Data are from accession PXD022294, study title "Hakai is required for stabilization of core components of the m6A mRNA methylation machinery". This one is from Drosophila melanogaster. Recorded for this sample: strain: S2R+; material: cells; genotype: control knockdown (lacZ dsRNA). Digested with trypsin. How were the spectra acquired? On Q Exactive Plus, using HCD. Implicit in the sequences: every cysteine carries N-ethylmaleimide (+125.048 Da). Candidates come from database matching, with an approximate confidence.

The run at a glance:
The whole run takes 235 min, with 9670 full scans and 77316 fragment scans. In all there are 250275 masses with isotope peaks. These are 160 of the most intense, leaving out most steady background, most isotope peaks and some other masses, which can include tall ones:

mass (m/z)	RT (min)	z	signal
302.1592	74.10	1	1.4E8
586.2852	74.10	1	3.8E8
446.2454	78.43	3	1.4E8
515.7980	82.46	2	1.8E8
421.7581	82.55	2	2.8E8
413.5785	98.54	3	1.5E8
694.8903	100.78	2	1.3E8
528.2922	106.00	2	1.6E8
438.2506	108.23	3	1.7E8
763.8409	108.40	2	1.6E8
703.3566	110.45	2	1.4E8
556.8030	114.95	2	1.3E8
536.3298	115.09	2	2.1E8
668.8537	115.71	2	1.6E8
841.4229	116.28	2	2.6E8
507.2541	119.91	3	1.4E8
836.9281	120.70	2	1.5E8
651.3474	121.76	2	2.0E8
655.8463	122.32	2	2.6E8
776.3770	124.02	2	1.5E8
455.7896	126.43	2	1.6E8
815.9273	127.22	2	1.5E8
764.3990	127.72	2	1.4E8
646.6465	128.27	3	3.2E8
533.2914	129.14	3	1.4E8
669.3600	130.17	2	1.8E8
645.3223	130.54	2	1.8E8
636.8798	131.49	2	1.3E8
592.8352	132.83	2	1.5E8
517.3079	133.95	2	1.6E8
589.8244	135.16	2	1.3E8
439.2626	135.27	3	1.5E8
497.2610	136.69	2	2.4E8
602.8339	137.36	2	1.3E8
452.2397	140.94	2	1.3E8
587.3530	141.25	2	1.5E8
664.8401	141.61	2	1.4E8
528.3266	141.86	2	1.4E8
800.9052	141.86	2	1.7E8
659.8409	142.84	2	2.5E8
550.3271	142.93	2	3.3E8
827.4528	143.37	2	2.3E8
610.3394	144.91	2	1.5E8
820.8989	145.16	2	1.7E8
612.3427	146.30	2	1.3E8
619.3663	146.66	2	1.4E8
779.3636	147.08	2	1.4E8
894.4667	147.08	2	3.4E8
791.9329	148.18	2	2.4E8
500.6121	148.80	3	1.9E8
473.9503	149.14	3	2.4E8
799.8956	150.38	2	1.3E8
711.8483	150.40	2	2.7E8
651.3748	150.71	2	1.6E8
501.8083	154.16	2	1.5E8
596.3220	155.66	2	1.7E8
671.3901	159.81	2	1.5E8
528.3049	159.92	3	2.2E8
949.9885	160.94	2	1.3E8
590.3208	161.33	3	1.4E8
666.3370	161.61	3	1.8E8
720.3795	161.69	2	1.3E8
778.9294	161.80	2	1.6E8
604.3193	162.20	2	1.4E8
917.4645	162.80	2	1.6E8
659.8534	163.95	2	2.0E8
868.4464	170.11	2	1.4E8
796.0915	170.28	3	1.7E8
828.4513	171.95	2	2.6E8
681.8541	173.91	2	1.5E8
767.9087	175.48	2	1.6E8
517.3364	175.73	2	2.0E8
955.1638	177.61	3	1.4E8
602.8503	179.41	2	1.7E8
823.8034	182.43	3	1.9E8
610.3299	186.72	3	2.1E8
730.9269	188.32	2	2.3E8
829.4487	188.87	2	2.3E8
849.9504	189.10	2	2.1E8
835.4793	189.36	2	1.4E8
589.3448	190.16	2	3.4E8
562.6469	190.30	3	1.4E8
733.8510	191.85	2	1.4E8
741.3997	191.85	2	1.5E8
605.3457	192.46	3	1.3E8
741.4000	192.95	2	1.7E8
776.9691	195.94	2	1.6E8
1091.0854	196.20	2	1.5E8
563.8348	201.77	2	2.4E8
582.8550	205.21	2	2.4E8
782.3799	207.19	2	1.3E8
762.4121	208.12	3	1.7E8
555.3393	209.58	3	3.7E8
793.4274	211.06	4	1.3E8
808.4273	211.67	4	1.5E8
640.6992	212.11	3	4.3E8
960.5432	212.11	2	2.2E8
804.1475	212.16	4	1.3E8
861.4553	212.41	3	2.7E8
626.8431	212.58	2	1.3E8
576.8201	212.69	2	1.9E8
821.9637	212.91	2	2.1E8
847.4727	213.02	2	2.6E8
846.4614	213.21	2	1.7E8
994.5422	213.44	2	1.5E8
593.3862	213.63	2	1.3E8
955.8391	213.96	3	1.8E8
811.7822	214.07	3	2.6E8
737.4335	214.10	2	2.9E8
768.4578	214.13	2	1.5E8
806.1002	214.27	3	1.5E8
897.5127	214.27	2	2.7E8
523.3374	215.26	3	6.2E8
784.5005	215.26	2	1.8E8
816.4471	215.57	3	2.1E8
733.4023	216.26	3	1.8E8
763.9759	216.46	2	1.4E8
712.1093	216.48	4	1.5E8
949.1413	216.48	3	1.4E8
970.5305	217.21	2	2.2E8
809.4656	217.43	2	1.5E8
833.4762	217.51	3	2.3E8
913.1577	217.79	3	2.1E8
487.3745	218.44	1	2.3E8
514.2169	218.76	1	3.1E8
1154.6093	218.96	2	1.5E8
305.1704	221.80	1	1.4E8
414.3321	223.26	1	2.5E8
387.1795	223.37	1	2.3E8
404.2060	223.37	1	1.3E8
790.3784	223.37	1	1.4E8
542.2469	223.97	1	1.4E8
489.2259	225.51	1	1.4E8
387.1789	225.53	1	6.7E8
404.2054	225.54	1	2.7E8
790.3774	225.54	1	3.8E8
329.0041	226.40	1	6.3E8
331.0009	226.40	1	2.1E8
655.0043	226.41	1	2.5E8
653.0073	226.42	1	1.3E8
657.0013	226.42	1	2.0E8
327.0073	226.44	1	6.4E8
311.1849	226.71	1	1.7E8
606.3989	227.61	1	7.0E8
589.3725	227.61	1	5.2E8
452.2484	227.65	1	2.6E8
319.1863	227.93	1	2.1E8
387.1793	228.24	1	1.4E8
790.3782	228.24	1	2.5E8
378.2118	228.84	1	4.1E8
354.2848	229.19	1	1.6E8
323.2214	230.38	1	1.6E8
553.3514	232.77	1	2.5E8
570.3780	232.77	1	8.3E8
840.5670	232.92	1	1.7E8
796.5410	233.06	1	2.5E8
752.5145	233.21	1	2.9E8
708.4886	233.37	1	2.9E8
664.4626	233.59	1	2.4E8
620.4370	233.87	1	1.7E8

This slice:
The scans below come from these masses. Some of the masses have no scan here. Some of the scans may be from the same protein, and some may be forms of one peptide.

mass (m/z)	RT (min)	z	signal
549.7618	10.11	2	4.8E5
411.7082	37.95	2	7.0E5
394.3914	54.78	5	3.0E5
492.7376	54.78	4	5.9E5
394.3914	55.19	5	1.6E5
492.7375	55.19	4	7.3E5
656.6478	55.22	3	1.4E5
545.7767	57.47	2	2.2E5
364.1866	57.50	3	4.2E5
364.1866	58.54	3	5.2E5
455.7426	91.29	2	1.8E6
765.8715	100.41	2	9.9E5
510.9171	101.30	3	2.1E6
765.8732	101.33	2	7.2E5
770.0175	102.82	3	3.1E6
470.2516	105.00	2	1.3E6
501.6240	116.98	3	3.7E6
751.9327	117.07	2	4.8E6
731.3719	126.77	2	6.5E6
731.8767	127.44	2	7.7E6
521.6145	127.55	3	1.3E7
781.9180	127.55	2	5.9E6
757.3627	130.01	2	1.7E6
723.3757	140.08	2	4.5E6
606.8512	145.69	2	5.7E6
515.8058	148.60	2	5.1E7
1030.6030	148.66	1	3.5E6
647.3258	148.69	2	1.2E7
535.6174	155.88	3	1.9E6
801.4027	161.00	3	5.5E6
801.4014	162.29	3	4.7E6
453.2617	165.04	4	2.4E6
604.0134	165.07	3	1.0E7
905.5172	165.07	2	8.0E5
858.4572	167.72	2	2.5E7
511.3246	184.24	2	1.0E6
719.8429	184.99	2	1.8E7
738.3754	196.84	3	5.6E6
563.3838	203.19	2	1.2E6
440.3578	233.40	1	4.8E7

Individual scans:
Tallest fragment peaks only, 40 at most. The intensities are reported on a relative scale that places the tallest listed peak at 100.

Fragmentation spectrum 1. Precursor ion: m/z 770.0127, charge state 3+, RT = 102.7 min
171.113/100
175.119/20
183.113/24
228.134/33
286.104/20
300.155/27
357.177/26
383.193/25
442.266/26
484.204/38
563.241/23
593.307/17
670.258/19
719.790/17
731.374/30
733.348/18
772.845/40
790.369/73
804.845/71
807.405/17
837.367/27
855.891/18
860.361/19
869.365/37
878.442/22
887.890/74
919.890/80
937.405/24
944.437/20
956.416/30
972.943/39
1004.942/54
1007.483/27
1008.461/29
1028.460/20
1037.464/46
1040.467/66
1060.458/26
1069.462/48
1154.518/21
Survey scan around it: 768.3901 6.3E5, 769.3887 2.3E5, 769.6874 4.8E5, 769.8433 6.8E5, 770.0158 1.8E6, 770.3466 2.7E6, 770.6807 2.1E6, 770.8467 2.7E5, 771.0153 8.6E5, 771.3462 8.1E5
Possible identities:
1. AVEGLTEGLVNM(ox)HENM(diox)EQMK - very weak
2. AVEGLTEGLVNM(diox)HENMEQM(ox)K - very weak
3. AVEGLTEGLVNMHENM(diox)EQM(ox)K - very weak
Interpreted peaks (first sequence):
* 670.258 = y(10)^2
* 719.790 = y(11)^2
* 804.845 = y(13)^2
* 869.365 = y(14)^2
* 919.890 = y(15)^2
* 1004.942 = y(17)^2
* 1069.462 = y(18)^2
* 171.113 = b(2)
* 300.155 = b(3)
* 357.177 = b(4)
* 772.845 = y(13)-CH4SO^2
* 837.367 = y(14)-CH4SO^2
* 860.361 = y(14)-H2O^2
* 887.890 = y(15)-CH4SO^2
* 972.943 = y(17)-CH4SO^2
* 1037.464 = y(18)-CH4SO^2
* 1060.458 = y(18)-H2O^2
* 1154.518 = precursor^2

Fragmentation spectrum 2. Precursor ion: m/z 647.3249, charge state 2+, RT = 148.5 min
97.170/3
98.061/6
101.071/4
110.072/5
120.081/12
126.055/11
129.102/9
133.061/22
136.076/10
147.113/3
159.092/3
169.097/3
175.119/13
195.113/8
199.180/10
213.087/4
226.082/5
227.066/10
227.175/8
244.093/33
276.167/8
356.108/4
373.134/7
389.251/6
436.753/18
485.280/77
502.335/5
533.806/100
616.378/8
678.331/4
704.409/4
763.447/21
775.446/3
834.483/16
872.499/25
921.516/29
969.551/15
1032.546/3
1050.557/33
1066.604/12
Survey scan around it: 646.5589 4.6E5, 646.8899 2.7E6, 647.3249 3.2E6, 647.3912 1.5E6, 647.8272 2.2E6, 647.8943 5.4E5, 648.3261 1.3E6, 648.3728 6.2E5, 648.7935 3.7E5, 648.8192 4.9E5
Possible identities:
1. DQESAFNLLTR - very strong
Interpreted peaks:
* 175.119 = y(1)
* 276.167 = y(2)
* 389.251 = y(3)
* 502.335 = y(4)
* 616.378 = y(5)
* 763.447 = y(6)
* 834.483 = y(7)
* 921.516 = y(8)
* 1050.557 = y(9)
* 244.093 = b(2)
* 373.134 = b(3)
* 1032.546 = y(9)-H2O
* 226.082 = b(2)-H2O
* 227.066 = b(2)-NH3
* 356.108 = b(3)-NH3
* 101.071 = immonium Q
* 120.081 = immonium F
Looks chimeric with: ILPPPAGYVPLR (2+), giving b(2) 227.175, y(6) 704.409, y(7) 775.446, y(8) 872.499, y(9) 969.551, y(10) 1066.604

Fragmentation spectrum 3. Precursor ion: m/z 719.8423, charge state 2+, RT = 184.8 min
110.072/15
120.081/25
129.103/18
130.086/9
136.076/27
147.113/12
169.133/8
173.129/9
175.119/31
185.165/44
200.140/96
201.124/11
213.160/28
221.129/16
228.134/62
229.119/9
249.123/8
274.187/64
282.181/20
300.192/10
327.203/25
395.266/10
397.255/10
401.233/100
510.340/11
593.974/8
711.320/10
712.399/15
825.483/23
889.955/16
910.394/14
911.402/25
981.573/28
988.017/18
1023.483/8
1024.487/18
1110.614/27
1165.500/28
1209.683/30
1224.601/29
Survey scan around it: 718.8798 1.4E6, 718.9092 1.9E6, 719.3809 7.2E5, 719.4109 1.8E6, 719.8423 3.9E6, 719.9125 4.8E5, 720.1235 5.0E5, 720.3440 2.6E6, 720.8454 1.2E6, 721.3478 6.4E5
Possible identities:
1. CFFDIREEVR - strong
Interpreted peaks:
* 175.119 = y(1)
* 274.187 = y(2)
* 401.233 = y(6)^2
* 1165.500 = b(8)
* 711.320 = precursor-NH3^2
* 120.081 = immonium F
Looks chimeric with: NIVEGVLSDIHIK (2+), giving y(1) 147.113, b(2) 228.134, b(3) 327.203, y(3) 397.255, y(4) 510.340, y(6) 712.399, y(7) 825.483, y(9) 981.573, y(10) 1110.614, y(11) 1209.683

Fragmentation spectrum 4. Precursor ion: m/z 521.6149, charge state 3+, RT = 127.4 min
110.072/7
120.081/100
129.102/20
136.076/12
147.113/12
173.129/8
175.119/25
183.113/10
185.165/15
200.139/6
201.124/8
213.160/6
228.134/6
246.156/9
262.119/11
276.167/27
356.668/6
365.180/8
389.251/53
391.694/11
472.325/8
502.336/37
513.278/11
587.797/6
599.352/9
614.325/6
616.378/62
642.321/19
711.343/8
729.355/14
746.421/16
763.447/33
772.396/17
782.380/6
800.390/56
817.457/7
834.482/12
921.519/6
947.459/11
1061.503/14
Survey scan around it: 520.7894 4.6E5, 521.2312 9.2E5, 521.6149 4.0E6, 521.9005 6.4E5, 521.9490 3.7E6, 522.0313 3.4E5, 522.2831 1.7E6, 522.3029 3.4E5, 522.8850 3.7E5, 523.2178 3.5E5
Compared with scan 2, this peptide measures about 269.19 Da heavier. The peaks in common include that scan's y(1), y(2), y(3), y(4), y(5), y(6), y(7) and y(8). Shifted by that mass: scan 2's b(2) to 513.278 (b(4) here), b(3) to 642.321 (b(5) here).
Possible identities:
1. LRDQESAFNLLTR - very strong
Interpreted peaks:
* 175.119 = y(1)
* 276.167 = y(2)
* 389.251 = y(3)
* 502.336 = y(4)
* 616.378 = y(5)
* 763.447 = y(6)
* 834.482 = y(7)
* 921.519 = y(8)
* 513.278 = b(4)
* 642.321 = b(5)
* 729.355 = b(6)
* 365.180 = b(6)^2
* 800.390 = b(7)
* 947.459 = b(8)
* 1061.503 = b(9)
* 587.797 = b(10)^2
* 599.352 = y(5)-NH3
* 746.421 = y(6)-NH3
* 817.457 = y(7)-NH3
* 711.343 = b(6)-H2O
* 356.668 = b(6)-NH3^2
* 782.380 = b(7)-H2O
* 391.694 = b(7)-H2O^2
* 614.325 = a(5)
* 772.396 = a(7)
* 200.139 = NL-CO internal
* 228.134 = NL internal
* 262.119 = FN internal
* 120.081 = immonium F

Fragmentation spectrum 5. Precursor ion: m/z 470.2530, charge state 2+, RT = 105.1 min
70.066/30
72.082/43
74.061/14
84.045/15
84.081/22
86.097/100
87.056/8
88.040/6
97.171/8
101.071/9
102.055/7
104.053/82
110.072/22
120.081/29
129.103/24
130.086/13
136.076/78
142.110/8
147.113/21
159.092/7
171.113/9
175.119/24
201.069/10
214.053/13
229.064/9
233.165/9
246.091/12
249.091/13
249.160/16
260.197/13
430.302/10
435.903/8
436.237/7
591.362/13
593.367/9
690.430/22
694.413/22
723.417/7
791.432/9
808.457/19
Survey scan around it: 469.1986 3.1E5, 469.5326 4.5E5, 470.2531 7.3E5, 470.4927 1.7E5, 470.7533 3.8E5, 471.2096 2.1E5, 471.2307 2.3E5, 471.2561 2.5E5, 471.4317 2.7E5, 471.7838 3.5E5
Possible identities:
1. MNTYGILK - very strong
Interpreted peaks:
* 147.113 = y(1)
* 260.197 = y(2)
* 430.302 = y(4)
* 593.367 = y(5)
* 694.413 = y(6)
* 808.457 = y(7)
* 246.091 = b(2)
* 129.103 = y(1)-H2O
* 130.086 = y(1)-NH3
* 791.432 = y(7)-NH3
* 229.064 = b(2)-NH3
* 171.113 = GI internal
* 74.061 = immonium T
* 84.081 = immonium K-NH3
* 86.097 = immonium L/I
* 87.056 = immonium N
* 104.053 = immonium M
* 136.076 = immonium Y

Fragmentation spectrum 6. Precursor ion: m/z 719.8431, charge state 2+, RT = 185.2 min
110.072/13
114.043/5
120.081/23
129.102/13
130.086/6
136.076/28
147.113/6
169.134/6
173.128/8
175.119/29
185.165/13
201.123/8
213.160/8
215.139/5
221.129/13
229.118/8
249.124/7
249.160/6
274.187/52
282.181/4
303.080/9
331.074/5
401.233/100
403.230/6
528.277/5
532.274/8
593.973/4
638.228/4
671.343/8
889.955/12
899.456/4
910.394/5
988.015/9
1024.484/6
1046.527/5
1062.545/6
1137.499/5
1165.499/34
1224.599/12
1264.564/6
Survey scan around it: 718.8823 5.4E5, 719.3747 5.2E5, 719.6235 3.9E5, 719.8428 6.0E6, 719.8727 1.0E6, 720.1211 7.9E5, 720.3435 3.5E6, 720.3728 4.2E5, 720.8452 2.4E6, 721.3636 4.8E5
Same precursor as scan 3 and at about the same time. The peaks in common include that scan's b(8), y(1), y(2) and y(6)^2.
Possible identities:
1. CFFDIREEVR - very strong
Interpreted peaks:
* 175.119 = y(1)
* 274.187 = y(2)
* 403.230 = y(3)
* 532.274 = y(4)
* 401.233 = y(6)^2
* 638.228 = b(4)
* 1165.499 = b(8)
* 1264.564 = b(9)
* 671.343 = y(5)-NH3
* 899.456 = y(7)-NH3
* 1046.527 = y(8)-NH3
* 1137.499 = a(8)
* 201.123 = DI-CO internal
* 229.118 = DI internal
* 528.277 = IREE internal
* 120.081 = immonium F

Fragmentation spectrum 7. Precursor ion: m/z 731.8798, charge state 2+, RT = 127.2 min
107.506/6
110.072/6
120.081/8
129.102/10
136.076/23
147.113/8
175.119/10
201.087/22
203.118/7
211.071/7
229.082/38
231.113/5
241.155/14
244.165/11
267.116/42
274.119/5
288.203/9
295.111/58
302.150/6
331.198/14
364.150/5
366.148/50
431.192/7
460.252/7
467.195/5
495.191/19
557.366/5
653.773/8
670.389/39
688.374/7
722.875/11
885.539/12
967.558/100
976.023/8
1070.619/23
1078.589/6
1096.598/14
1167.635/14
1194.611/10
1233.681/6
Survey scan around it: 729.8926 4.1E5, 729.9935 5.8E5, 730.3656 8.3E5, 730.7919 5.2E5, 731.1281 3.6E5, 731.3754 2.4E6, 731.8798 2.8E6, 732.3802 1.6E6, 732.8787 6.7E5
Possible identities:
1. M(ox)FAEPSLPINQAK isolated at M+1 - strong
Interpreted peaks:
* 147.113 = y(1)
* 460.252 = y(4)
* 670.389 = y(6)
* 967.558 = y(9)
* 1096.598 = y(10)
* 1167.635 = y(11)
* 295.111 = b(2)
* 366.148 = b(3)
* 495.191 = b(4)
* 129.102 = y(1)-H2O
* 1078.589 = y(10)-H2O
* 231.113 = b(2)-CH4SO
* 302.150 = b(3)-CH4SO
* 431.192 = b(4)-CH4SO
* 267.116 = a(2)
* 467.195 = a(4)
* 201.087 = AE internal
* 120.081 = immonium F

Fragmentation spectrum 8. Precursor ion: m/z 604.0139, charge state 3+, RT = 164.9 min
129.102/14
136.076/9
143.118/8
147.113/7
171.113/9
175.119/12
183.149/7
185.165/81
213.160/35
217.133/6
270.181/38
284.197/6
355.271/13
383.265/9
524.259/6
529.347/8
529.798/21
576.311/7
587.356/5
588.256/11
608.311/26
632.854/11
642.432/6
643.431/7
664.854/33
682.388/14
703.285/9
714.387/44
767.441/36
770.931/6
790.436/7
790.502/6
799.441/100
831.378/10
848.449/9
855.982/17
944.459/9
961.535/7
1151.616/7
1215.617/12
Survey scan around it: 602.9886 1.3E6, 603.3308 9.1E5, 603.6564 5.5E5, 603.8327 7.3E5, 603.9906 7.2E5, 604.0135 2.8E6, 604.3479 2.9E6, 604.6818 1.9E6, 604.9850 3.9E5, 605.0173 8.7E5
Possible identities:
1. VLGIVLGTLIKDHEM(ox)R - very strong
Interpreted peaks:
* 175.119 = y(1)
* 588.256 = y(4)
* 703.285 = y(5)
* 831.378 = y(6)
* 944.459 = y(7)
* 1215.617 = y(10)
* 608.311 = y(10)^2
* 664.854 = y(11)^2
* 714.387 = y(12)^2
* 770.931 = y(13)^2
* 799.441 = y(14)^2
* 855.982 = y(15)^2
* 213.160 = b(2)
* 270.181 = b(3)
* 383.265 = b(4)
* 524.259 = y(4)-CH4SO
* 1151.616 = y(10)-CH4SO
* 576.311 = y(10)-CH4SO^2
* 632.854 = y(11)-CH4SO^2
* 682.388 = y(12)-CH4SO^2
* 767.441 = y(14)-CH4SO^2
* 790.436 = y(14)-H2O^2
* 185.165 = a(2)
* 355.271 = a(4)
* 143.118 = LG-CO internal
* 171.113 = LG internal
* 284.197 = LGI internal

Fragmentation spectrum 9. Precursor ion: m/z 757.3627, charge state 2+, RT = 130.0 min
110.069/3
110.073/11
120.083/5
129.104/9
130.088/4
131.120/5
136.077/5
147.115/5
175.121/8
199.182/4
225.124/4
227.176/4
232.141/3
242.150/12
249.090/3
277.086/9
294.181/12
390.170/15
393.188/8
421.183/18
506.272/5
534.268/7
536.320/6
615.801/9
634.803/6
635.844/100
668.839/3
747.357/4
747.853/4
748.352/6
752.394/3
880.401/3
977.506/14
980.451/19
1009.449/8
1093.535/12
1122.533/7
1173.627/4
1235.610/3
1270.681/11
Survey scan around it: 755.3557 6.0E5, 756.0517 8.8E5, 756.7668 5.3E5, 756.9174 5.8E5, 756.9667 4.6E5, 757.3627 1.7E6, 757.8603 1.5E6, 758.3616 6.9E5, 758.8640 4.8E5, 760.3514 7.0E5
Possible identities:
1. (pyro)-QATHICTDVVYR - strong
Interpreted peaks:
* 175.121 = y(1)
* 536.320 = y(4)
* 752.394 = y(6)
* 980.451 = y(7)
* 1093.535 = y(8)
* 615.801 = y(9)^2
* 421.183 = b(4)
* 534.268 = b(5)
* 393.188 = a(4)
* 506.272 = a(5)
* 748.352 = precursor-H2O^2
* 110.073 = immonium H
* 136.077 = immonium Y

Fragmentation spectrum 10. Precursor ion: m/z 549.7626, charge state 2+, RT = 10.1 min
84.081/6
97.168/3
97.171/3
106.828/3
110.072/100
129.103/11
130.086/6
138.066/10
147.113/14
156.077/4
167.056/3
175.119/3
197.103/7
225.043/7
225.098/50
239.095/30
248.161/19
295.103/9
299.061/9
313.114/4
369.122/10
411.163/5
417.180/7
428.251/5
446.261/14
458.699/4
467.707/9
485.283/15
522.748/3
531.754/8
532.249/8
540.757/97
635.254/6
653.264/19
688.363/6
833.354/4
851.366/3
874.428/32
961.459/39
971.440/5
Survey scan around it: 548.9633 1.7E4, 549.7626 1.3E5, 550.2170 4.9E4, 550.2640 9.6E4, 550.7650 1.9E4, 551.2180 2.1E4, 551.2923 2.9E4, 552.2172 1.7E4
Possible identities:
1. HSGEAGNPTTK - very strong
Interpreted peaks:
* 147.113 = y(1)
* 248.161 = y(2)
* 446.261 = y(4)
* 688.363 = y(7)
* 874.428 = y(9)
* 961.459 = y(10)
* 225.098 = b(2)
* 411.163 = b(4)
* 653.264 = b(7)
* 851.366 = b(9)
* 129.103 = y(1)-H2O
* 130.086 = y(1)-NH3
* 428.251 = y(4)-H2O
* 635.254 = b(7)-H2O
* 833.354 = b(9)-H2O
* 417.180 = b(9)-H2O^2
* 467.707 = b(10)-H2O^2
* 197.103 = a(2)
* 540.757 = precursor-H2O^2
* 84.081 = immonium K-NH3
* 110.072 = immonium H

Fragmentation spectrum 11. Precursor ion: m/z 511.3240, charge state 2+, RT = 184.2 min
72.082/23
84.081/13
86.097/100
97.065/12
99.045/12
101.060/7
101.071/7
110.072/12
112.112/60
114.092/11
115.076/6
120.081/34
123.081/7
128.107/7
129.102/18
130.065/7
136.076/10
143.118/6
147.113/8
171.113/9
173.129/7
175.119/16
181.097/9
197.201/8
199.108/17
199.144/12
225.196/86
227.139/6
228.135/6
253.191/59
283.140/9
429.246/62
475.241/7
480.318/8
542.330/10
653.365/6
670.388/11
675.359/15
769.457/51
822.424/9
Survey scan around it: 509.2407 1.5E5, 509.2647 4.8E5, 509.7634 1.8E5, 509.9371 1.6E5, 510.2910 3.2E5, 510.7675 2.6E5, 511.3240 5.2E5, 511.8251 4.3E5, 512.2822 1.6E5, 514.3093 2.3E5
Possible identities:
1. (+26)-ILVQIPGQK - moderate
Interpreted peaks:
* 147.113 = y(1)
* 429.246 = y(4)
* 542.330 = y(5)
* 670.388 = y(6)
* 769.457 = y(7)
* 253.191 = b(2)
* 480.318 = b(4)
* 129.102 = y(1)-H2O
* 653.365 = y(6)-NH3
* 112.112 = a(1)
* 225.196 = a(2)
* 228.135 = VQ internal
* 283.140 = PGQ internal
* 72.082 = immonium V
* 84.081 = immonium K-NH3
* 86.097 = immonium L/I
* 101.071 = immonium Q

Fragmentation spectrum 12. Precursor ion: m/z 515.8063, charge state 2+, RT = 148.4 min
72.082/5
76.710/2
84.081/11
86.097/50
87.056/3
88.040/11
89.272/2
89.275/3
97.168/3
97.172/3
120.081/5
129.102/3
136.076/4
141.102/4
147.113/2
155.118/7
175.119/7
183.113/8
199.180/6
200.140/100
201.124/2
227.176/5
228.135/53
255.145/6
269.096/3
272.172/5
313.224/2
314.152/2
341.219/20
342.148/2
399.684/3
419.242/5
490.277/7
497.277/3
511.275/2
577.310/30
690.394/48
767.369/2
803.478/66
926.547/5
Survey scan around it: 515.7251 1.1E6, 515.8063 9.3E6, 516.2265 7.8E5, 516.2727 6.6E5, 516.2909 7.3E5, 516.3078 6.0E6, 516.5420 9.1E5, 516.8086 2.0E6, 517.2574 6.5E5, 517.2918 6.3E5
Possible identities:
1. NIILSAFPR - very strong
Interpreted peaks:
* 175.119 = y(1)
* 272.172 = y(2)
* 419.242 = y(3)
* 490.277 = y(4)
* 577.310 = y(5)
* 690.394 = y(6)
* 803.478 = y(7)
* 228.135 = b(2)
* 341.219 = b(3)
* 255.145 = y(2)-NH3
* 87.056 = a(1)
* 200.140 = a(2)
* 313.224 = a(3)
* 183.113 = LS-H2O internal
* 199.180 = II-CO internal
* 201.124 = LS internal
* 227.176 = II internal
* 86.097 = immonium L/I
* 120.081 = immonium F

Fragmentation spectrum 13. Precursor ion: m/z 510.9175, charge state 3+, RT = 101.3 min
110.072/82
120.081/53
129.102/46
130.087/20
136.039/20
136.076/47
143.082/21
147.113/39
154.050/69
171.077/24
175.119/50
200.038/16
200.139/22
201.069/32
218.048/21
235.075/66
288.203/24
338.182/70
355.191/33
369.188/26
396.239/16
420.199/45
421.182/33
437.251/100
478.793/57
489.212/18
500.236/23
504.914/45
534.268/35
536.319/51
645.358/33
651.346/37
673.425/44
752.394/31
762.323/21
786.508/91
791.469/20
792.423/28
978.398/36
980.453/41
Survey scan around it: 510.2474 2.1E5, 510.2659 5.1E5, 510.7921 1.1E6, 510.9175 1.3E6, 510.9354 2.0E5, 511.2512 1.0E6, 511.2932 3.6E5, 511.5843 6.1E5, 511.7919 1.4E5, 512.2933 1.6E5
Relative to scan 9, this peptide measures about 17.02 Da heavier. The peaks in common include scan 9's y(1), y(4), y(6) and y(7).
Possible identities:
1. QATHICTDVVYR - very strong
Interpreted peaks:
* 175.119 = y(1)
* 338.182 = y(2)
* 437.251 = y(3)
* 536.319 = y(4)
* 651.346 = y(5)
* 752.394 = y(6)
* 980.453 = y(7)
* 420.199 = b(4)-H2O
* 421.182 = b(4)-NH3
* 534.268 = b(5)-NH3
* 762.323 = b(6)-NH3
* 978.398 = b(8)-NH3
* 489.212 = b(8)-H2O^2
* 504.914 = precursor-H2O^3
* 110.072 = immonium H
* 136.076 = immonium Y

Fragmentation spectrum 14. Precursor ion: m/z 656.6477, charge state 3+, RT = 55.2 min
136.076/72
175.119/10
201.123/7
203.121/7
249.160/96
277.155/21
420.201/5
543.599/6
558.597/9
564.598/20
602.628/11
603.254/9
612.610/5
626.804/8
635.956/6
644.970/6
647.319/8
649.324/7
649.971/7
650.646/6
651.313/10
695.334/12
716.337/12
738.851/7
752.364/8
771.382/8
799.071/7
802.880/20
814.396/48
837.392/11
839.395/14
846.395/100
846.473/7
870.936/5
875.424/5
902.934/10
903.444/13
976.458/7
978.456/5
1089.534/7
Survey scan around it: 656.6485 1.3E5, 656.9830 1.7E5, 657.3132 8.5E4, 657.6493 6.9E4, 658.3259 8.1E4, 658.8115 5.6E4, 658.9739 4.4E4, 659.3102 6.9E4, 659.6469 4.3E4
Possible identities:
1. YLSGASHYIHSGM(ox)HHVR - very strong
Interpreted peaks:
* 175.119 = y(1)
* 752.364 = y(6)
* 839.395 = y(7)
* 420.201 = y(7)^2
* 976.458 = y(8)
* 1089.534 = y(9)
* 626.804 = y(10)^2
* 738.851 = y(12)^2
* 802.880 = y(14)^2
* 846.395 = y(15)^2
* 564.598 = y(15)^3
* 902.934 = y(16)^2
* 277.155 = b(2)
* 716.337 = b(7)
* 814.396 = y(15)-CH4SO^2
* 837.392 = y(15)-H2O^2
* 870.936 = y(16)-CH4SO^2
* 249.160 = a(2)
* 650.646 = precursor-H2O^3
* 201.123 = LS internal
* 136.076 = immonium Y
* 903.444 = y(16)^2 isotope

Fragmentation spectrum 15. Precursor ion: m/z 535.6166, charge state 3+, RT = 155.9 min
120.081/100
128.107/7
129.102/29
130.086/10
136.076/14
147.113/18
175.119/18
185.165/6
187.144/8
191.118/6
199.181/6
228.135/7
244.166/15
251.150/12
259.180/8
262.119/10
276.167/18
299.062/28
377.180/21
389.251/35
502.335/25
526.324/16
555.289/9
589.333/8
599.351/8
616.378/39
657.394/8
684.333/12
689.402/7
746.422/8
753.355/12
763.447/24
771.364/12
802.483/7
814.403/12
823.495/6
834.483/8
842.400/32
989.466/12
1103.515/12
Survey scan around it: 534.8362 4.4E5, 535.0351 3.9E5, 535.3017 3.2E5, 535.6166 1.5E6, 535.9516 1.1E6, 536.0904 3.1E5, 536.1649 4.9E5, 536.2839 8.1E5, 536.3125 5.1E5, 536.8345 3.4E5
Against scan 4, this peptide measures about 42.01 Da heavier. Shared peaks include that scan's y(1), y(2), y(3), y(4), y(5), y(6) and y(7). Moved by the same mass: that scan's b(4) to 555.289, b(5) to 684.333, b(6) to 771.364, b(7) to 842.400, b(8) to 989.466.
Possible identities:
1. (ac)-LRDQESAFNLLTR - moderate
Interpreted peaks:
* 175.119 = y(1)
* 276.167 = y(2)
* 389.251 = y(3)
* 502.335 = y(4)
* 616.378 = y(5)
* 763.447 = y(6)
* 834.483 = y(7)
* 555.289 = b(4)
* 684.333 = b(5)
* 771.364 = b(6)
* 842.400 = b(7)
* 989.466 = b(8)
* 1103.515 = b(9)
* 599.351 = y(5)-NH3
* 746.422 = y(6)-NH3
* 753.355 = b(6)-H2O
* 377.180 = b(6)-H2O^2
* 128.107 = a(1)
* 814.403 = a(7)
* 228.135 = NL internal
* 262.119 = FN internal
* 120.081 = immonium F

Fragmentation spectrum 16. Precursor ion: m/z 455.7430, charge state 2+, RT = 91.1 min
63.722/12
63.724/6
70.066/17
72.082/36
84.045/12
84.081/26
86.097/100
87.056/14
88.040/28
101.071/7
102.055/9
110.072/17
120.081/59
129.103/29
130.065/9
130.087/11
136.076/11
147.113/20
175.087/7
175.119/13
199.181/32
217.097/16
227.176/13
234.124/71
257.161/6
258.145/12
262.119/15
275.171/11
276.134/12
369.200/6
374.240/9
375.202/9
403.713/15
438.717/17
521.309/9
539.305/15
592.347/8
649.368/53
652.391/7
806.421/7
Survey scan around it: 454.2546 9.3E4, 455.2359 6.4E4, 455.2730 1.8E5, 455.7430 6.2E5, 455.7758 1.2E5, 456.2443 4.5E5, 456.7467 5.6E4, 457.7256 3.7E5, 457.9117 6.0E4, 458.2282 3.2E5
Possible identities:
1. NFGAFVQK - very strong
Interpreted peaks:
* 147.113 = y(1)
* 275.171 = y(2)
* 374.240 = y(3)
* 521.309 = y(4)
* 592.347 = y(5)
* 649.368 = y(6)
* 262.119 = b(2)
* 129.103 = y(1)-H2O
* 130.087 = y(1)-NH3
* 257.161 = y(2)-H2O
* 258.145 = y(2)-NH3
* 87.056 = a(1)
* 234.124 = a(2)
* 276.134 = FGA internal
* 375.202 = FVQ internal
* 72.082 = immonium V
* 84.045 = immonium Q-NH3
* 84.081 = immonium K-NH3
* 101.071 = immonium Q
* 120.081 = immonium F

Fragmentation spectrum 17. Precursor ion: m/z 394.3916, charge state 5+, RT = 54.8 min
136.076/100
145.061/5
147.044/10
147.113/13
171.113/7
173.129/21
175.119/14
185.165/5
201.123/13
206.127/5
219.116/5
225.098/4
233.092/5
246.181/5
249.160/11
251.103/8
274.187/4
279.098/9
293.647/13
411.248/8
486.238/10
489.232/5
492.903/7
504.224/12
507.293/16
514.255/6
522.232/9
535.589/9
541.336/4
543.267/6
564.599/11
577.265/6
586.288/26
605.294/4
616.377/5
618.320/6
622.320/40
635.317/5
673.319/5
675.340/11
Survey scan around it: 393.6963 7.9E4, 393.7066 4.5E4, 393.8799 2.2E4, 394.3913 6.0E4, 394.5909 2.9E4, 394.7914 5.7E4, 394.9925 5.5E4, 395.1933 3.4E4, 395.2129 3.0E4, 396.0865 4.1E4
Possible identities:
1. YLSGASHYIHSGM(ox)HHVR - strong
Interpreted peaks:
* 175.119 = y(1)
* 274.187 = y(2)
* 411.248 = y(3)
* 206.127 = y(3)^2
* 492.903 = y(12)^3
* 535.589 = y(14)^3
* 564.599 = y(15)^3
* 249.160 = a(2)
* 136.076 = immonium Y

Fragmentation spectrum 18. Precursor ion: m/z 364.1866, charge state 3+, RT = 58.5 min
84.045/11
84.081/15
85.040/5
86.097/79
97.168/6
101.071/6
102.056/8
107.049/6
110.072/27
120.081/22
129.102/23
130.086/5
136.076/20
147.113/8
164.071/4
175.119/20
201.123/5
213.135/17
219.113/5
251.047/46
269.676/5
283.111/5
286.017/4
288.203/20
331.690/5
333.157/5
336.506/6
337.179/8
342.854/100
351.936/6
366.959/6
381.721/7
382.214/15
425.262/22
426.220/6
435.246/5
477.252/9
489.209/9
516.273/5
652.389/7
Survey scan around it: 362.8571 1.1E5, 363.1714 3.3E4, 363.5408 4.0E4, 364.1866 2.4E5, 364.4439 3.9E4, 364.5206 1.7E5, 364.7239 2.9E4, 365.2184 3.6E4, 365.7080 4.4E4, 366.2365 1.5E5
Possible identities:
1. M(ox)YQNIHLR - very strong
Interpreted peaks:
* 175.119 = y(1)
* 288.203 = y(2)
* 425.262 = y(3)
* 213.135 = y(3)^2
* 269.676 = y(4)^2
* 652.389 = y(5)
* 382.214 = y(6)-NH3^2
* 489.209 = b(4)-CH4SO
* 283.111 = a(2)
* 342.854 = precursor-CH4SO^3
* 84.045 = immonium Q-NH3
* 86.097 = immonium L/I
* 101.071 = immonium Q
* 110.072 = immonium H
* 136.076 = immonium Y

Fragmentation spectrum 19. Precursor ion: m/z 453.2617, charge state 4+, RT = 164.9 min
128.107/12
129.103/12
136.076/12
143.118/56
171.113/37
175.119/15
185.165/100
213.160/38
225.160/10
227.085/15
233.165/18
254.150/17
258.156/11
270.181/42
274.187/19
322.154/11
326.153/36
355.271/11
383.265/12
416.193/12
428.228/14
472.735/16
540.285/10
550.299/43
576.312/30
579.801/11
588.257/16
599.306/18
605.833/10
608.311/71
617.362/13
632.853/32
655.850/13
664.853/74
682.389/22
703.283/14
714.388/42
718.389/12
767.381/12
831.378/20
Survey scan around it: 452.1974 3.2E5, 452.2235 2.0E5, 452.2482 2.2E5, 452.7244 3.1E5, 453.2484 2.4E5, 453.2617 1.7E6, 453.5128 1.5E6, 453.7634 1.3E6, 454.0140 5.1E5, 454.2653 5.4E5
The same neutral mass as scan 8, at another charge and at about the same time. The peaks in common include scan 8's b(4), y(1), y(4), y(5), y(6), y(10)^2, y(11)^2 and y(12)^2.
Possible identities:
1. VLGIVLGTLIKDHEM(ox)R - very strong
Interpreted peaks:
* 175.119 = y(1)
* 322.154 = y(2)
* 588.257 = y(4)
* 703.283 = y(5)
* 831.378 = y(6)
* 416.193 = y(6)^2
* 472.735 = y(7)^2
* 579.801 = y(9)^2
* 608.311 = y(10)^2
* 664.853 = y(11)^2
* 714.388 = y(12)^2
* 213.160 = b(2)
* 270.181 = b(3)
* 383.265 = b(4)
* 258.156 = y(2)-CH4SO
* 767.381 = y(6)-CH4SO
* 576.312 = y(10)-CH4SO^2
* 599.306 = y(10)-H2O^2
* 632.853 = y(11)-CH4SO^2
* 655.850 = y(11)-H2O^2
* 682.389 = y(12)-CH4SO^2
* 185.165 = a(2)
* 355.271 = a(4)
* 143.118 = LG-CO internal
* 171.113 = LG internal

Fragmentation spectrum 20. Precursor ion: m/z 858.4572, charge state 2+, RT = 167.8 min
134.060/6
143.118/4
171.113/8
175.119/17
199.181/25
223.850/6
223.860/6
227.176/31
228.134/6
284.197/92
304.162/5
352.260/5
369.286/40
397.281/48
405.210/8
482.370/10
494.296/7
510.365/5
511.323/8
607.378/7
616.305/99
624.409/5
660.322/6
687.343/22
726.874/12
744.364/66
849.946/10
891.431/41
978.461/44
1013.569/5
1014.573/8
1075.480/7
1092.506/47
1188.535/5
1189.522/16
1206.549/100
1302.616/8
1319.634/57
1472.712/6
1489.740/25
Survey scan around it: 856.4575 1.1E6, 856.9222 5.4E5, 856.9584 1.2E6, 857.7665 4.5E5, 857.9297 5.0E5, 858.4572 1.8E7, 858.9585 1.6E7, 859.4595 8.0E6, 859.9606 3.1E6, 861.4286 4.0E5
Possible identities:
1. ILGLLNNSFGAPNTER - very strong
Interpreted peaks:
* 175.119 = y(1)
* 304.162 = y(2)
* 405.210 = y(3)
* 616.305 = y(5)
* 687.343 = y(6)
* 744.364 = y(7)
* 891.431 = y(8)
* 978.461 = y(9)
* 1092.506 = y(10)
* 1206.549 = y(11)
* 1319.634 = y(12)
* 660.322 = y(12)^2
* 1489.740 = y(14)
* 227.176 = b(2)
* 284.197 = b(3)
* 397.281 = b(4)
* 510.365 = b(5)
* 624.409 = b(6)
* 1075.480 = y(10)-NH3
* 1188.535 = y(11)-H2O
* 1189.522 = y(11)-NH3
* 1302.616 = y(12)-NH3
* 1472.712 = y(14)-NH3
* 607.378 = b(6)-NH3
* 199.181 = a(2)
* 369.286 = a(4)
* 482.370 = a(5)
* 849.946 = precursor-NH3^2
* 143.118 = LG-CO internal
* 171.113 = LG internal
* 228.134 = LN internal

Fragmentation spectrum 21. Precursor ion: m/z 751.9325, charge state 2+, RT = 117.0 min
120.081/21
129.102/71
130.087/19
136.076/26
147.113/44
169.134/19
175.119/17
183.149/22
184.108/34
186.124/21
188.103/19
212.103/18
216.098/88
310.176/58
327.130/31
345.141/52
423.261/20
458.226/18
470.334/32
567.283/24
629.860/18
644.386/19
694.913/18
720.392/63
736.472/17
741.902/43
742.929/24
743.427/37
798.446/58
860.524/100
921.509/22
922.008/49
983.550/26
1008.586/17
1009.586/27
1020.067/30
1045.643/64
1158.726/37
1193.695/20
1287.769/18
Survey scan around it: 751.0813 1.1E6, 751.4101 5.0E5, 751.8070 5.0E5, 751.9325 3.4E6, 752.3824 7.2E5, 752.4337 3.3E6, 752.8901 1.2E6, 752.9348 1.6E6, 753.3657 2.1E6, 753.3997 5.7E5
Possible identities:
1. NTELGKPVQLLYK - very strong
Interpreted peaks:
* 147.113 = y(1)
* 310.176 = y(2)
* 423.261 = y(3)
* 860.524 = y(7)
* 1045.643 = y(9)
* 1158.726 = y(10)
* 1287.769 = y(11)
* 644.386 = y(11)^2
* 694.913 = y(12)^2
* 216.098 = b(2)
* 345.141 = b(3)
* 458.226 = b(4)
* 1193.695 = b(11)
* 129.102 = y(1)-H2O
* 130.087 = y(1)-NH3
* 327.130 = b(3)-H2O
* 188.103 = a(2)
* 742.929 = precursor-H2O^2
* 743.427 = precursor-NH3^2
* 186.124 = GK internal
* 136.076 = immonium Y

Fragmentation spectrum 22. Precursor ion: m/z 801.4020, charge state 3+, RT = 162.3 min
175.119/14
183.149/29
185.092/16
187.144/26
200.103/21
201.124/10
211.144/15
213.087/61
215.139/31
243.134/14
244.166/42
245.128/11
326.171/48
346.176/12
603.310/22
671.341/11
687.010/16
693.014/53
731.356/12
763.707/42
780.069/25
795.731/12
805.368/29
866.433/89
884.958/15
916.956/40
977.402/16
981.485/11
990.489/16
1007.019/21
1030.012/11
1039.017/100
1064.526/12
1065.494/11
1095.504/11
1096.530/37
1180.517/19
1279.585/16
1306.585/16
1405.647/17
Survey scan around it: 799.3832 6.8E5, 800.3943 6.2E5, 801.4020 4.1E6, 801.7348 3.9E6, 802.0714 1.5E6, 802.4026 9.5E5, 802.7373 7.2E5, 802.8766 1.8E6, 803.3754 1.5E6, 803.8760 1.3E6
Possible identities:
1. LPDPFTPNLKVDM(ox)LSDSSNAPK - very strong
Interpreted peaks:
* 244.166 = y(2)
* 603.310 = y(6)
* 805.368 = y(8)
* 1065.494 = y(10)
* 1180.517 = y(11)
* 1279.585 = y(12)
* 866.433 = y(16)^2
* 916.956 = y(17)^2
* 990.489 = y(18)^2
* 1039.017 = y(19)^2
* 693.014 = y(19)^3
* 1096.530 = y(20)^2
* 731.356 = y(20)^3
* 763.707 = y(21)^3
* 211.144 = b(2)
* 326.171 = b(3)
* 671.341 = b(6)
* 884.958 = y(17)-CH4SO^2
* 981.485 = y(18)-H2O^2
* 1007.019 = y(19)-CH4SO^2
* 1030.012 = y(19)-H2O^2
* 1064.526 = y(20)-CH4SO^2
* 183.149 = a(2)
* 780.069 = precursor-CH4SO^3
* 795.731 = precursor-NH3^3
* 185.092 = PD-CO internal
* 201.124 = LS internal
* 213.087 = PD internal
* 245.128 = PF internal
* 346.176 = PFT internal

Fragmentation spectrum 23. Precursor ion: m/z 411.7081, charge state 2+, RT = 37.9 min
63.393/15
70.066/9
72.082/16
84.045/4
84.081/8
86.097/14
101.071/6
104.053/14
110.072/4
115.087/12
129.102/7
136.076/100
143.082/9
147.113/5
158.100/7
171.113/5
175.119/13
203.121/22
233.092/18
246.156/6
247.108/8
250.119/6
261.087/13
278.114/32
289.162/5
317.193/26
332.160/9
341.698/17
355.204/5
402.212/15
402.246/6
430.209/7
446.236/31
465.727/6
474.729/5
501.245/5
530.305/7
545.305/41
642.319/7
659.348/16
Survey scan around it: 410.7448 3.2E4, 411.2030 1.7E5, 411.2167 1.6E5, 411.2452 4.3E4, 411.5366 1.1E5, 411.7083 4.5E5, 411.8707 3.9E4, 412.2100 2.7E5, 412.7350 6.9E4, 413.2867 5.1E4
Possible identities:
1. YNVEAAR - very strong
Interpreted peaks:
* 175.119 = y(1)
* 246.156 = y(2)
* 317.193 = y(3)
* 446.236 = y(4)
* 545.305 = y(5)
* 659.348 = y(6)
* 278.114 = b(2)
* 642.319 = y(6)-NH3
* 261.087 = b(2)-NH3
* 250.119 = a(2)
* 115.087 = AA-CO internal
* 143.082 = AA internal
* 72.082 = immonium V
* 84.045 = immonium E-H2O
* 136.076 = immonium Y

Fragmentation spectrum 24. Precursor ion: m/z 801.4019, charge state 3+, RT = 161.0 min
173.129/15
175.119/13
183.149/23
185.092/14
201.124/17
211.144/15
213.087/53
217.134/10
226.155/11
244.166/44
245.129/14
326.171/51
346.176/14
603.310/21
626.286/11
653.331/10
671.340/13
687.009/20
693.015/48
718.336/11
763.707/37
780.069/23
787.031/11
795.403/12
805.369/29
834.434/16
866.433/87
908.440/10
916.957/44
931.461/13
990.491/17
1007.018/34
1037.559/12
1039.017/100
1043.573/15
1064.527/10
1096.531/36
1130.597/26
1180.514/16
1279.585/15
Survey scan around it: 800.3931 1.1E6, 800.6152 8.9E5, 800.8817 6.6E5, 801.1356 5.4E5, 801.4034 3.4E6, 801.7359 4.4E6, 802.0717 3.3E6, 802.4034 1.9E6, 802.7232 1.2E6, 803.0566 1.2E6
The same precursor as scan 22. Recurring here: scan 22's y(12), y(16)^2, y(17)^2, y(18)^2, y(19)^2, y(19)^3, y(20)^2 and y(21)^3.
Possible identities:
1. LPDPFTPNLKVDM(ox)LSDSSNAPK - very strong
Interpreted peaks:
* 244.166 = y(2)
* 603.310 = y(6)
* 718.336 = y(7)
* 805.369 = y(8)
* 1180.514 = y(11)
* 1279.585 = y(12)
* 866.433 = y(16)^2
* 916.957 = y(17)^2
* 990.491 = y(18)^2
* 1039.017 = y(19)^2
* 693.015 = y(19)^3
* 1096.531 = y(20)^2
* 763.707 = y(21)^3
* 211.144 = b(2)
* 326.171 = b(3)
* 671.340 = b(6)
* 226.155 = y(2)-H2O
* 834.434 = y(16)-CH4SO^2
* 908.440 = y(17)-NH3^2
* 1007.018 = y(19)-CH4SO^2
* 1064.527 = y(20)-CH4SO^2
* 653.331 = b(6)-H2O
* 183.149 = a(2)
* 780.069 = precursor-CH4SO^3
* 795.403 = precursor-H2O^3
* 173.129 = LS-CO internal
* 185.092 = PD-CO internal
* 201.124 = LS internal
* 213.087 = PD internal
* 217.134 = PF-CO internal
* 245.129 = PF internal
* 346.176 = PFT internal

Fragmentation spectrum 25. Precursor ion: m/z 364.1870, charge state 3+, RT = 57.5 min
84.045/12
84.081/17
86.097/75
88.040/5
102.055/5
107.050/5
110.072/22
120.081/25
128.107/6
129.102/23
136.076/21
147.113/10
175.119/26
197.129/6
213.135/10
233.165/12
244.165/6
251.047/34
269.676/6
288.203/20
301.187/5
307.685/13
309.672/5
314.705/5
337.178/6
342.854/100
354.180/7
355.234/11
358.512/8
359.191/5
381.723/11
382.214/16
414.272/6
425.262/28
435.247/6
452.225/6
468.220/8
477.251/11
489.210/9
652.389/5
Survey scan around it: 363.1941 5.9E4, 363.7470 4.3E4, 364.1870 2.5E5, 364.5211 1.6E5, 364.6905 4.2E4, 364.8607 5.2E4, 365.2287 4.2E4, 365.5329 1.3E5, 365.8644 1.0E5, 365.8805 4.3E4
Same precursor as scan 18. The peaks in common include that scan's y(1), y(2), y(3), y(3)^2, y(4)^2 and y(5).
Possible identities:
1. M(ox)YQNIHLR - very strong
Interpreted peaks:
* 175.119 = y(1)
* 288.203 = y(2)
* 425.262 = y(3)
* 213.135 = y(3)^2
* 269.676 = y(4)^2
* 652.389 = y(5)
* 382.214 = y(6)-NH3^2
* 489.210 = b(4)-CH4SO
* 342.854 = precursor-CH4SO^3
* 358.512 = precursor-NH3^3
* 84.045 = immonium Q-NH3
* 86.097 = immonium L/I
* 110.072 = immonium H
* 136.076 = immonium Y

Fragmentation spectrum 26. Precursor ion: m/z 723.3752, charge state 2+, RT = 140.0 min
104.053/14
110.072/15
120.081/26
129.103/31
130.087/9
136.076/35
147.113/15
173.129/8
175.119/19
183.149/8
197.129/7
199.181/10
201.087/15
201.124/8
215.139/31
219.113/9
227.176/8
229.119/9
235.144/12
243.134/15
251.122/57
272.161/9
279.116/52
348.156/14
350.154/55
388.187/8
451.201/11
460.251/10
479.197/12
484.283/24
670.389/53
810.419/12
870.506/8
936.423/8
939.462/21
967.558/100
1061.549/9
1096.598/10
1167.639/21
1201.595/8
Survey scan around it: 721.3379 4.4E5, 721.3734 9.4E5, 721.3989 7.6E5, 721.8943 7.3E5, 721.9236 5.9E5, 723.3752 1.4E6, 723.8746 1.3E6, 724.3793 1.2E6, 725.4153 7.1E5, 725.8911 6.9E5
Possible identities:
1. MFAEPSLPINQAK - very strong
Interpreted peaks:
* 147.113 = y(1)
* 460.251 = y(4)
* 670.389 = y(6)
* 870.506 = y(8)
* 967.558 = y(9)
* 484.283 = y(9)^2
* 1096.598 = y(10)
* 1167.639 = y(11)
* 279.116 = b(2)
* 350.154 = b(3)
* 479.197 = b(4)
* 129.103 = y(1)-H2O
* 130.087 = y(1)-NH3
* 201.124 = y(2)-NH3
* 251.122 = a(2)
* 451.201 = a(4)
* 201.087 = AE internal
* 219.113 = FA internal
* 348.156 = FAE internal
* 104.053 = immonium M
* 120.081 = immonium F

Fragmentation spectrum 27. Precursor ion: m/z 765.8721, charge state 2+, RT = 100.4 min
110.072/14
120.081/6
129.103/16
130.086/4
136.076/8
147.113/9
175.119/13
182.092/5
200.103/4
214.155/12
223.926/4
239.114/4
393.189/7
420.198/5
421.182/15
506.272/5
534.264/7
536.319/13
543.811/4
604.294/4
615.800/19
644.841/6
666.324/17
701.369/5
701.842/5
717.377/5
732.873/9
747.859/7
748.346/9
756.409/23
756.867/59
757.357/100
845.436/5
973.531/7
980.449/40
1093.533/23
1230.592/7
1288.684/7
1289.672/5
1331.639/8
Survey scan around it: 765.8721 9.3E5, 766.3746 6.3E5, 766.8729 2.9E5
Same neutral mass as scan 13, in a different charge state. Shared peaks include that scan's y(1), y(4) and y(7).
Possible identities:
1. QATHICTDVVYR - very strong
Interpreted peaks:
* 175.119 = y(1)
* 536.319 = y(4)
* 980.449 = y(7)
* 1093.533 = y(8)
* 1230.592 = y(9)
* 615.800 = y(9)^2
* 1331.639 = y(10)
* 666.324 = y(10)^2
* 701.842 = y(11)^2
* 200.103 = b(2)
* 182.092 = b(2)-H2O
* 420.198 = b(4)-H2O
* 421.182 = b(4)-NH3
* 534.264 = b(5)-NH3
* 756.867 = precursor-H2O^2
* 757.357 = precursor-NH3^2
* 239.114 = TH internal
* 110.072 = immonium H
* 136.076 = immonium Y

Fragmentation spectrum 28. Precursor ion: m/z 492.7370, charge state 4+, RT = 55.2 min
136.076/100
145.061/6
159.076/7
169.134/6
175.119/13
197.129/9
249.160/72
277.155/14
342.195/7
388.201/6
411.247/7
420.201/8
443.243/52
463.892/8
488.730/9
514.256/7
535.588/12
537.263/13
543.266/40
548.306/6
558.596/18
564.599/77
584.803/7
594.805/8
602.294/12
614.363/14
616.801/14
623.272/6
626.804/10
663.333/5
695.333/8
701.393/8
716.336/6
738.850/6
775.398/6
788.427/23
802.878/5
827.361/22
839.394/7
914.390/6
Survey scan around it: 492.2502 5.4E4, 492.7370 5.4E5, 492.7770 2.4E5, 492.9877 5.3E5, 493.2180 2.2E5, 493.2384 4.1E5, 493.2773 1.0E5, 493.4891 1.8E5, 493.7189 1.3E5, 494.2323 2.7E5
The same neutral mass as scan 14, at another charge and at about the same time. Shared peaks include that scan's b(7), y(1), y(7), y(7)^2, y(10)^2, y(12)^2, y(14)^2 and y(15)^3.
Possible identities:
1. YLSGASHYIHSGM(ox)HHVR - very strong
Interpreted peaks:
* 175.119 = y(1)
* 411.247 = y(3)
* 548.306 = y(4)
* 839.394 = y(7)
* 420.201 = y(7)^2
* 488.730 = y(8)^2
* 626.804 = y(10)^2
* 463.892 = y(11)^3
* 738.850 = y(12)^2
* 802.878 = y(14)^2
* 535.588 = y(14)^3
* 564.599 = y(15)^3
* 602.294 = y(16)^3
* 277.155 = b(2)
* 716.336 = b(7)
* 775.398 = y(7)-CH4SO
* 388.201 = y(7)-CH4SO^2
* 594.805 = y(10)-CH4SO^2
* 249.160 = a(2)
* 145.061 = SG internal
* 159.076 = AS internal
* 136.076 = immonium Y

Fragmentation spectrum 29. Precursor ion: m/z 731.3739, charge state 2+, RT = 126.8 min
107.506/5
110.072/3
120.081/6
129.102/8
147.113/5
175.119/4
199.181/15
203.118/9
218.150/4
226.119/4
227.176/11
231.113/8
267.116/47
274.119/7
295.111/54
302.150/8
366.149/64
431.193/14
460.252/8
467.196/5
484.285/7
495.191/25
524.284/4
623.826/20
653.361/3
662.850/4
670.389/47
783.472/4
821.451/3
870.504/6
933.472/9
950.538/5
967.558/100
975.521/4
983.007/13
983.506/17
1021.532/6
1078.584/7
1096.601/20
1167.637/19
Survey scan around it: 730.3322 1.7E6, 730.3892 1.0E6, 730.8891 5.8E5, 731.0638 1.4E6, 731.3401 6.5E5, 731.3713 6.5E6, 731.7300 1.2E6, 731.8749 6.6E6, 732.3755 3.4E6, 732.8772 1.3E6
Against scan 26, the neutral mass is about 16.00 Da heavier. The peaks in common include scan 26's y(1), y(4), y(6), y(8), y(9), y(9)^2, y(10) and y(11). Shifted by that mass: that scan's b(2) to 295.111, b(3) to 366.149, b(4) to 495.191.
Possible identities:
1. M(ox)FAEPSLPINQAK - very strong
Interpreted peaks:
* 147.113 = y(1)
* 218.150 = y(2)
* 460.252 = y(4)
* 670.389 = y(6)
* 783.472 = y(7)
* 870.504 = y(8)
* 967.558 = y(9)
* 484.285 = y(9)^2
* 1096.601 = y(10)
* 1167.637 = y(11)
* 295.111 = b(2)
* 366.149 = b(3)
* 495.191 = b(4)
* 129.102 = y(1)-H2O
* 653.361 = y(6)-NH3
* 950.538 = y(9)-NH3
* 1078.584 = y(10)-H2O
* 231.113 = b(2)-CH4SO
* 302.150 = b(3)-CH4SO
* 431.193 = b(4)-CH4SO
* 267.116 = a(2)
* 467.196 = a(4)
* 524.284 = PINQA internal
* 120.081 = immonium F

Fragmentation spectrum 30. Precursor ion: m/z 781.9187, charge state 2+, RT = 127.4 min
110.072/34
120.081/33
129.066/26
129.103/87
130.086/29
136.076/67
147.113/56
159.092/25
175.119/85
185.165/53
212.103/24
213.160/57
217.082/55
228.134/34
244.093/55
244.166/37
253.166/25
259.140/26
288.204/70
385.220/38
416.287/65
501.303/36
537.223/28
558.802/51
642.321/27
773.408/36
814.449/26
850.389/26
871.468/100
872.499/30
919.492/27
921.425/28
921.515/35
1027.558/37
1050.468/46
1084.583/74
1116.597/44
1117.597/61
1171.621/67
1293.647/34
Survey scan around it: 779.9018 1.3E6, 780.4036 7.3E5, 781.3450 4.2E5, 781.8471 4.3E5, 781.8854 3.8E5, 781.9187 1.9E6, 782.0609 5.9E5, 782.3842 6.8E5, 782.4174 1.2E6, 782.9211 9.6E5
The same neutral mass as scan 4, in a different charge state and at about the same time. Shared peaks include scan 4's b(5), y(1) and y(8).
Possible identities:
1. LRDQESAFNLLTR - strong
Interpreted peaks:
* 175.119 = y(1)
* 921.515 = y(8)
* 1293.647 = y(11)
* 385.220 = b(3)
* 642.321 = b(5)
* 259.140 = y(2)-NH3
* 253.166 = b(2)-NH3
* 773.408 = precursor-NH3^2
* 120.081 = immonium F

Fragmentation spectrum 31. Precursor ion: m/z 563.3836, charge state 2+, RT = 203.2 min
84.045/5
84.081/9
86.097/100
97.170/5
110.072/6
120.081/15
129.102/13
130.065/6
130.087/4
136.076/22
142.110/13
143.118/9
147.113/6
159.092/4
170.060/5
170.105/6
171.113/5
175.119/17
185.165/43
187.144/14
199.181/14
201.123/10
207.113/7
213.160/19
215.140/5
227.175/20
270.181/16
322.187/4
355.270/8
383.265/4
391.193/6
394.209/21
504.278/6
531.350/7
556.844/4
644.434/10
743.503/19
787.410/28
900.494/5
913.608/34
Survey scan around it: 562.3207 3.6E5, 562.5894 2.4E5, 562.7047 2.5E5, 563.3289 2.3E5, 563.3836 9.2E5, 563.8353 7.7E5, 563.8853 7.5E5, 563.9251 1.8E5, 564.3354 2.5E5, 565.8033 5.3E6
Relative to scan 19, the neutral mass is about 684.27 Da lighter. Shared peaks include scan 19's b(2), b(3) and b(4). Shifted by that mass: that scan's y(6) to 147.113 (y(1) here).
Possible identities:
1. VLGIVLGTLIK - very strong
Interpreted peaks:
* 147.113 = y(1)
* 531.350 = y(5)
* 644.434 = y(6)
* 743.503 = y(7)
* 913.608 = y(9)
* 213.160 = b(2)
* 270.181 = b(3)
* 383.265 = b(4)
* 129.102 = y(1)-H2O
* 130.087 = y(1)-NH3
* 355.270 = y(3)-H2O
* 185.165 = a(2)
* 143.118 = LG-CO internal
* 171.113 = LG internal
* 187.144 = TL-CO internal
* 215.140 = TL internal
* 84.081 = immonium K-NH3
* 86.097 = immonium L/I
Looks chimeric with: LLLPWLESR (2+), giving y(1) 175.119, b(2) 227.175, y(3) 391.193, y(4) 504.278, y(6) 787.410, y(7) 900.494

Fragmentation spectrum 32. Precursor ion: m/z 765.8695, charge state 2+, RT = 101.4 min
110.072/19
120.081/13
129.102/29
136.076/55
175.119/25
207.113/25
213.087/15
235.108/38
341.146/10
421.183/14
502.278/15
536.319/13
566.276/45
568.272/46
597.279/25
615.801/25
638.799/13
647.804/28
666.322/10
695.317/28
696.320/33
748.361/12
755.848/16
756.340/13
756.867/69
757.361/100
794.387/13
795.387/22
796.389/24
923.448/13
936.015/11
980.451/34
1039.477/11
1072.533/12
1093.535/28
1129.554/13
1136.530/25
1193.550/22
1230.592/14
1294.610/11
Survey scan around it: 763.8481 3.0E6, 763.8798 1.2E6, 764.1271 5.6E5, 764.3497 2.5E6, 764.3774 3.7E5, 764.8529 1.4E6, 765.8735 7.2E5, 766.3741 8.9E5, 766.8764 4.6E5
The same precursor as scan 27. The peaks in common include that scan's y(1), y(4), y(7), y(8), y(9), y(9)^2 and y(10)^2.
Possible identities:
1. QATHICTDVVYR - very strong
Interpreted peaks:
* 175.119 = y(1)
* 536.319 = y(4)
* 980.451 = y(7)
* 1093.535 = y(8)
* 1230.592 = y(9)
* 615.801 = y(9)^2
* 666.322 = y(10)^2
* 597.279 = b(10)^2
* 421.183 = b(4)-NH3
* 756.867 = precursor-H2O^2
* 757.361 = precursor-NH3^2
* 110.072 = immonium H
* 136.076 = immonium Y

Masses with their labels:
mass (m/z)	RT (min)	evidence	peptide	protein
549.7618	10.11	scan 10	HSGEAGNPTTK	Not1
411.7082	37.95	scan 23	YNVEAAR	Not1
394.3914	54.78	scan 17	YLSGASHYIHSGM(ox)HHVR	Not1
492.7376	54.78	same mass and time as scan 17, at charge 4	YLSGASHYIHSGM(ox)HHVR	Not1
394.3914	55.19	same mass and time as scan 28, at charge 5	YLSGASHYIHSGM(ox)HHVR	Not1
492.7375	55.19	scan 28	YLSGASHYIHSGM(ox)HHVR	Not1
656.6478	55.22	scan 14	YLSGASHYIHSGM(ox)HHVR	Not1
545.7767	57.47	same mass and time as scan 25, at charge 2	M(ox)YQNIHLR	Not1
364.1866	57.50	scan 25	M(ox)YQNIHLR	Not1
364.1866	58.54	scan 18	M(ox)YQNIHLR	Not1
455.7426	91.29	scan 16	NFGAFVQK	Not1
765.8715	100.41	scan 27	QATHICTDVVYR	Not1
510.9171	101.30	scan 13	QATHICTDVVYR	Not1
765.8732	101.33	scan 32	QATHICTDVVYR	Not1
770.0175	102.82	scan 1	AVEGLTEGLVNM(ox)HENM(diox)EQMK (only a guess)	Not1, if the peptide is right
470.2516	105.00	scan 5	MNTYGILK	Not1
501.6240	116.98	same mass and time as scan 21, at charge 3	NTELGKPVQLLYK	Not1
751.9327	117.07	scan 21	NTELGKPVQLLYK	Not1
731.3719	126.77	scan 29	M(ox)FAEPSLPINQAK	Not1
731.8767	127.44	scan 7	M(ox)FAEPSLPINQAK isolated at M+1	Not1
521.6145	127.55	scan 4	LRDQESAFNLLTR	Not1
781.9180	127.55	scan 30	LRDQESAFNLLTR	Not1
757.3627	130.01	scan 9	(pyro)-QATHICTDVVYR	Not1
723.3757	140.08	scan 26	MFAEPSLPINQAK	Not1
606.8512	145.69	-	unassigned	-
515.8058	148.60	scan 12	NIILSAFPR	Not1
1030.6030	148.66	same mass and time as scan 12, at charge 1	NIILSAFPR	Not1
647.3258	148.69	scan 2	DQESAFNLLTR	Not1
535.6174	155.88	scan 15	(ac)-LRDQESAFNLLTR (uncertain)	Not1, if the peptide is right
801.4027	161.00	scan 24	LPDPFTPNLKVDM(ox)LSDSSNAPK	Not1
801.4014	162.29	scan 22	LPDPFTPNLKVDM(ox)LSDSSNAPK	Not1
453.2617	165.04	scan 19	VLGIVLGTLIKDHEM(ox)R	Not1
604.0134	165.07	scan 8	VLGIVLGTLIKDHEM(ox)R	Not1
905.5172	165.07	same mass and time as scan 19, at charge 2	VLGIVLGTLIKDHEM(ox)R	Not1
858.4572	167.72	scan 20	ILGLLNNSFGAPNTER	Not1
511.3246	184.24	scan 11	(+26)-ILVQIPGQK (uncertain)	Not1, if the peptide is right
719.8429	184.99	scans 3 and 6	CFFDIREEVR	Not1
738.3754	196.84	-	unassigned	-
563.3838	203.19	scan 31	VLGIVLGTLIK	Not1
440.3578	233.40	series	likely an ethoxylated polymer, in a series 44.026 Da apart in neutral mass	-

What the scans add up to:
- Scans 2, 3, 4, 5, 6, 7, 8, 9, 10, 12, 13, 14, 16, 17, 18, 19, 20, 21, 22, 23, 24, 25, 26, 27, 28, 29, 30, 31 and 32: 17 peptides of Not1, isoform C (Not1, A8DY81). These scans cover residues 1763-1775, 1796-1819, 1824-1840, 1943-1959, 1997-2012, 2023-2047, 2067-2077, 2084-2099, 2199-2211, 2248-2256 and 2260-2281 of its 2505 residues. Scans 1, 11 and 15 may belong here too.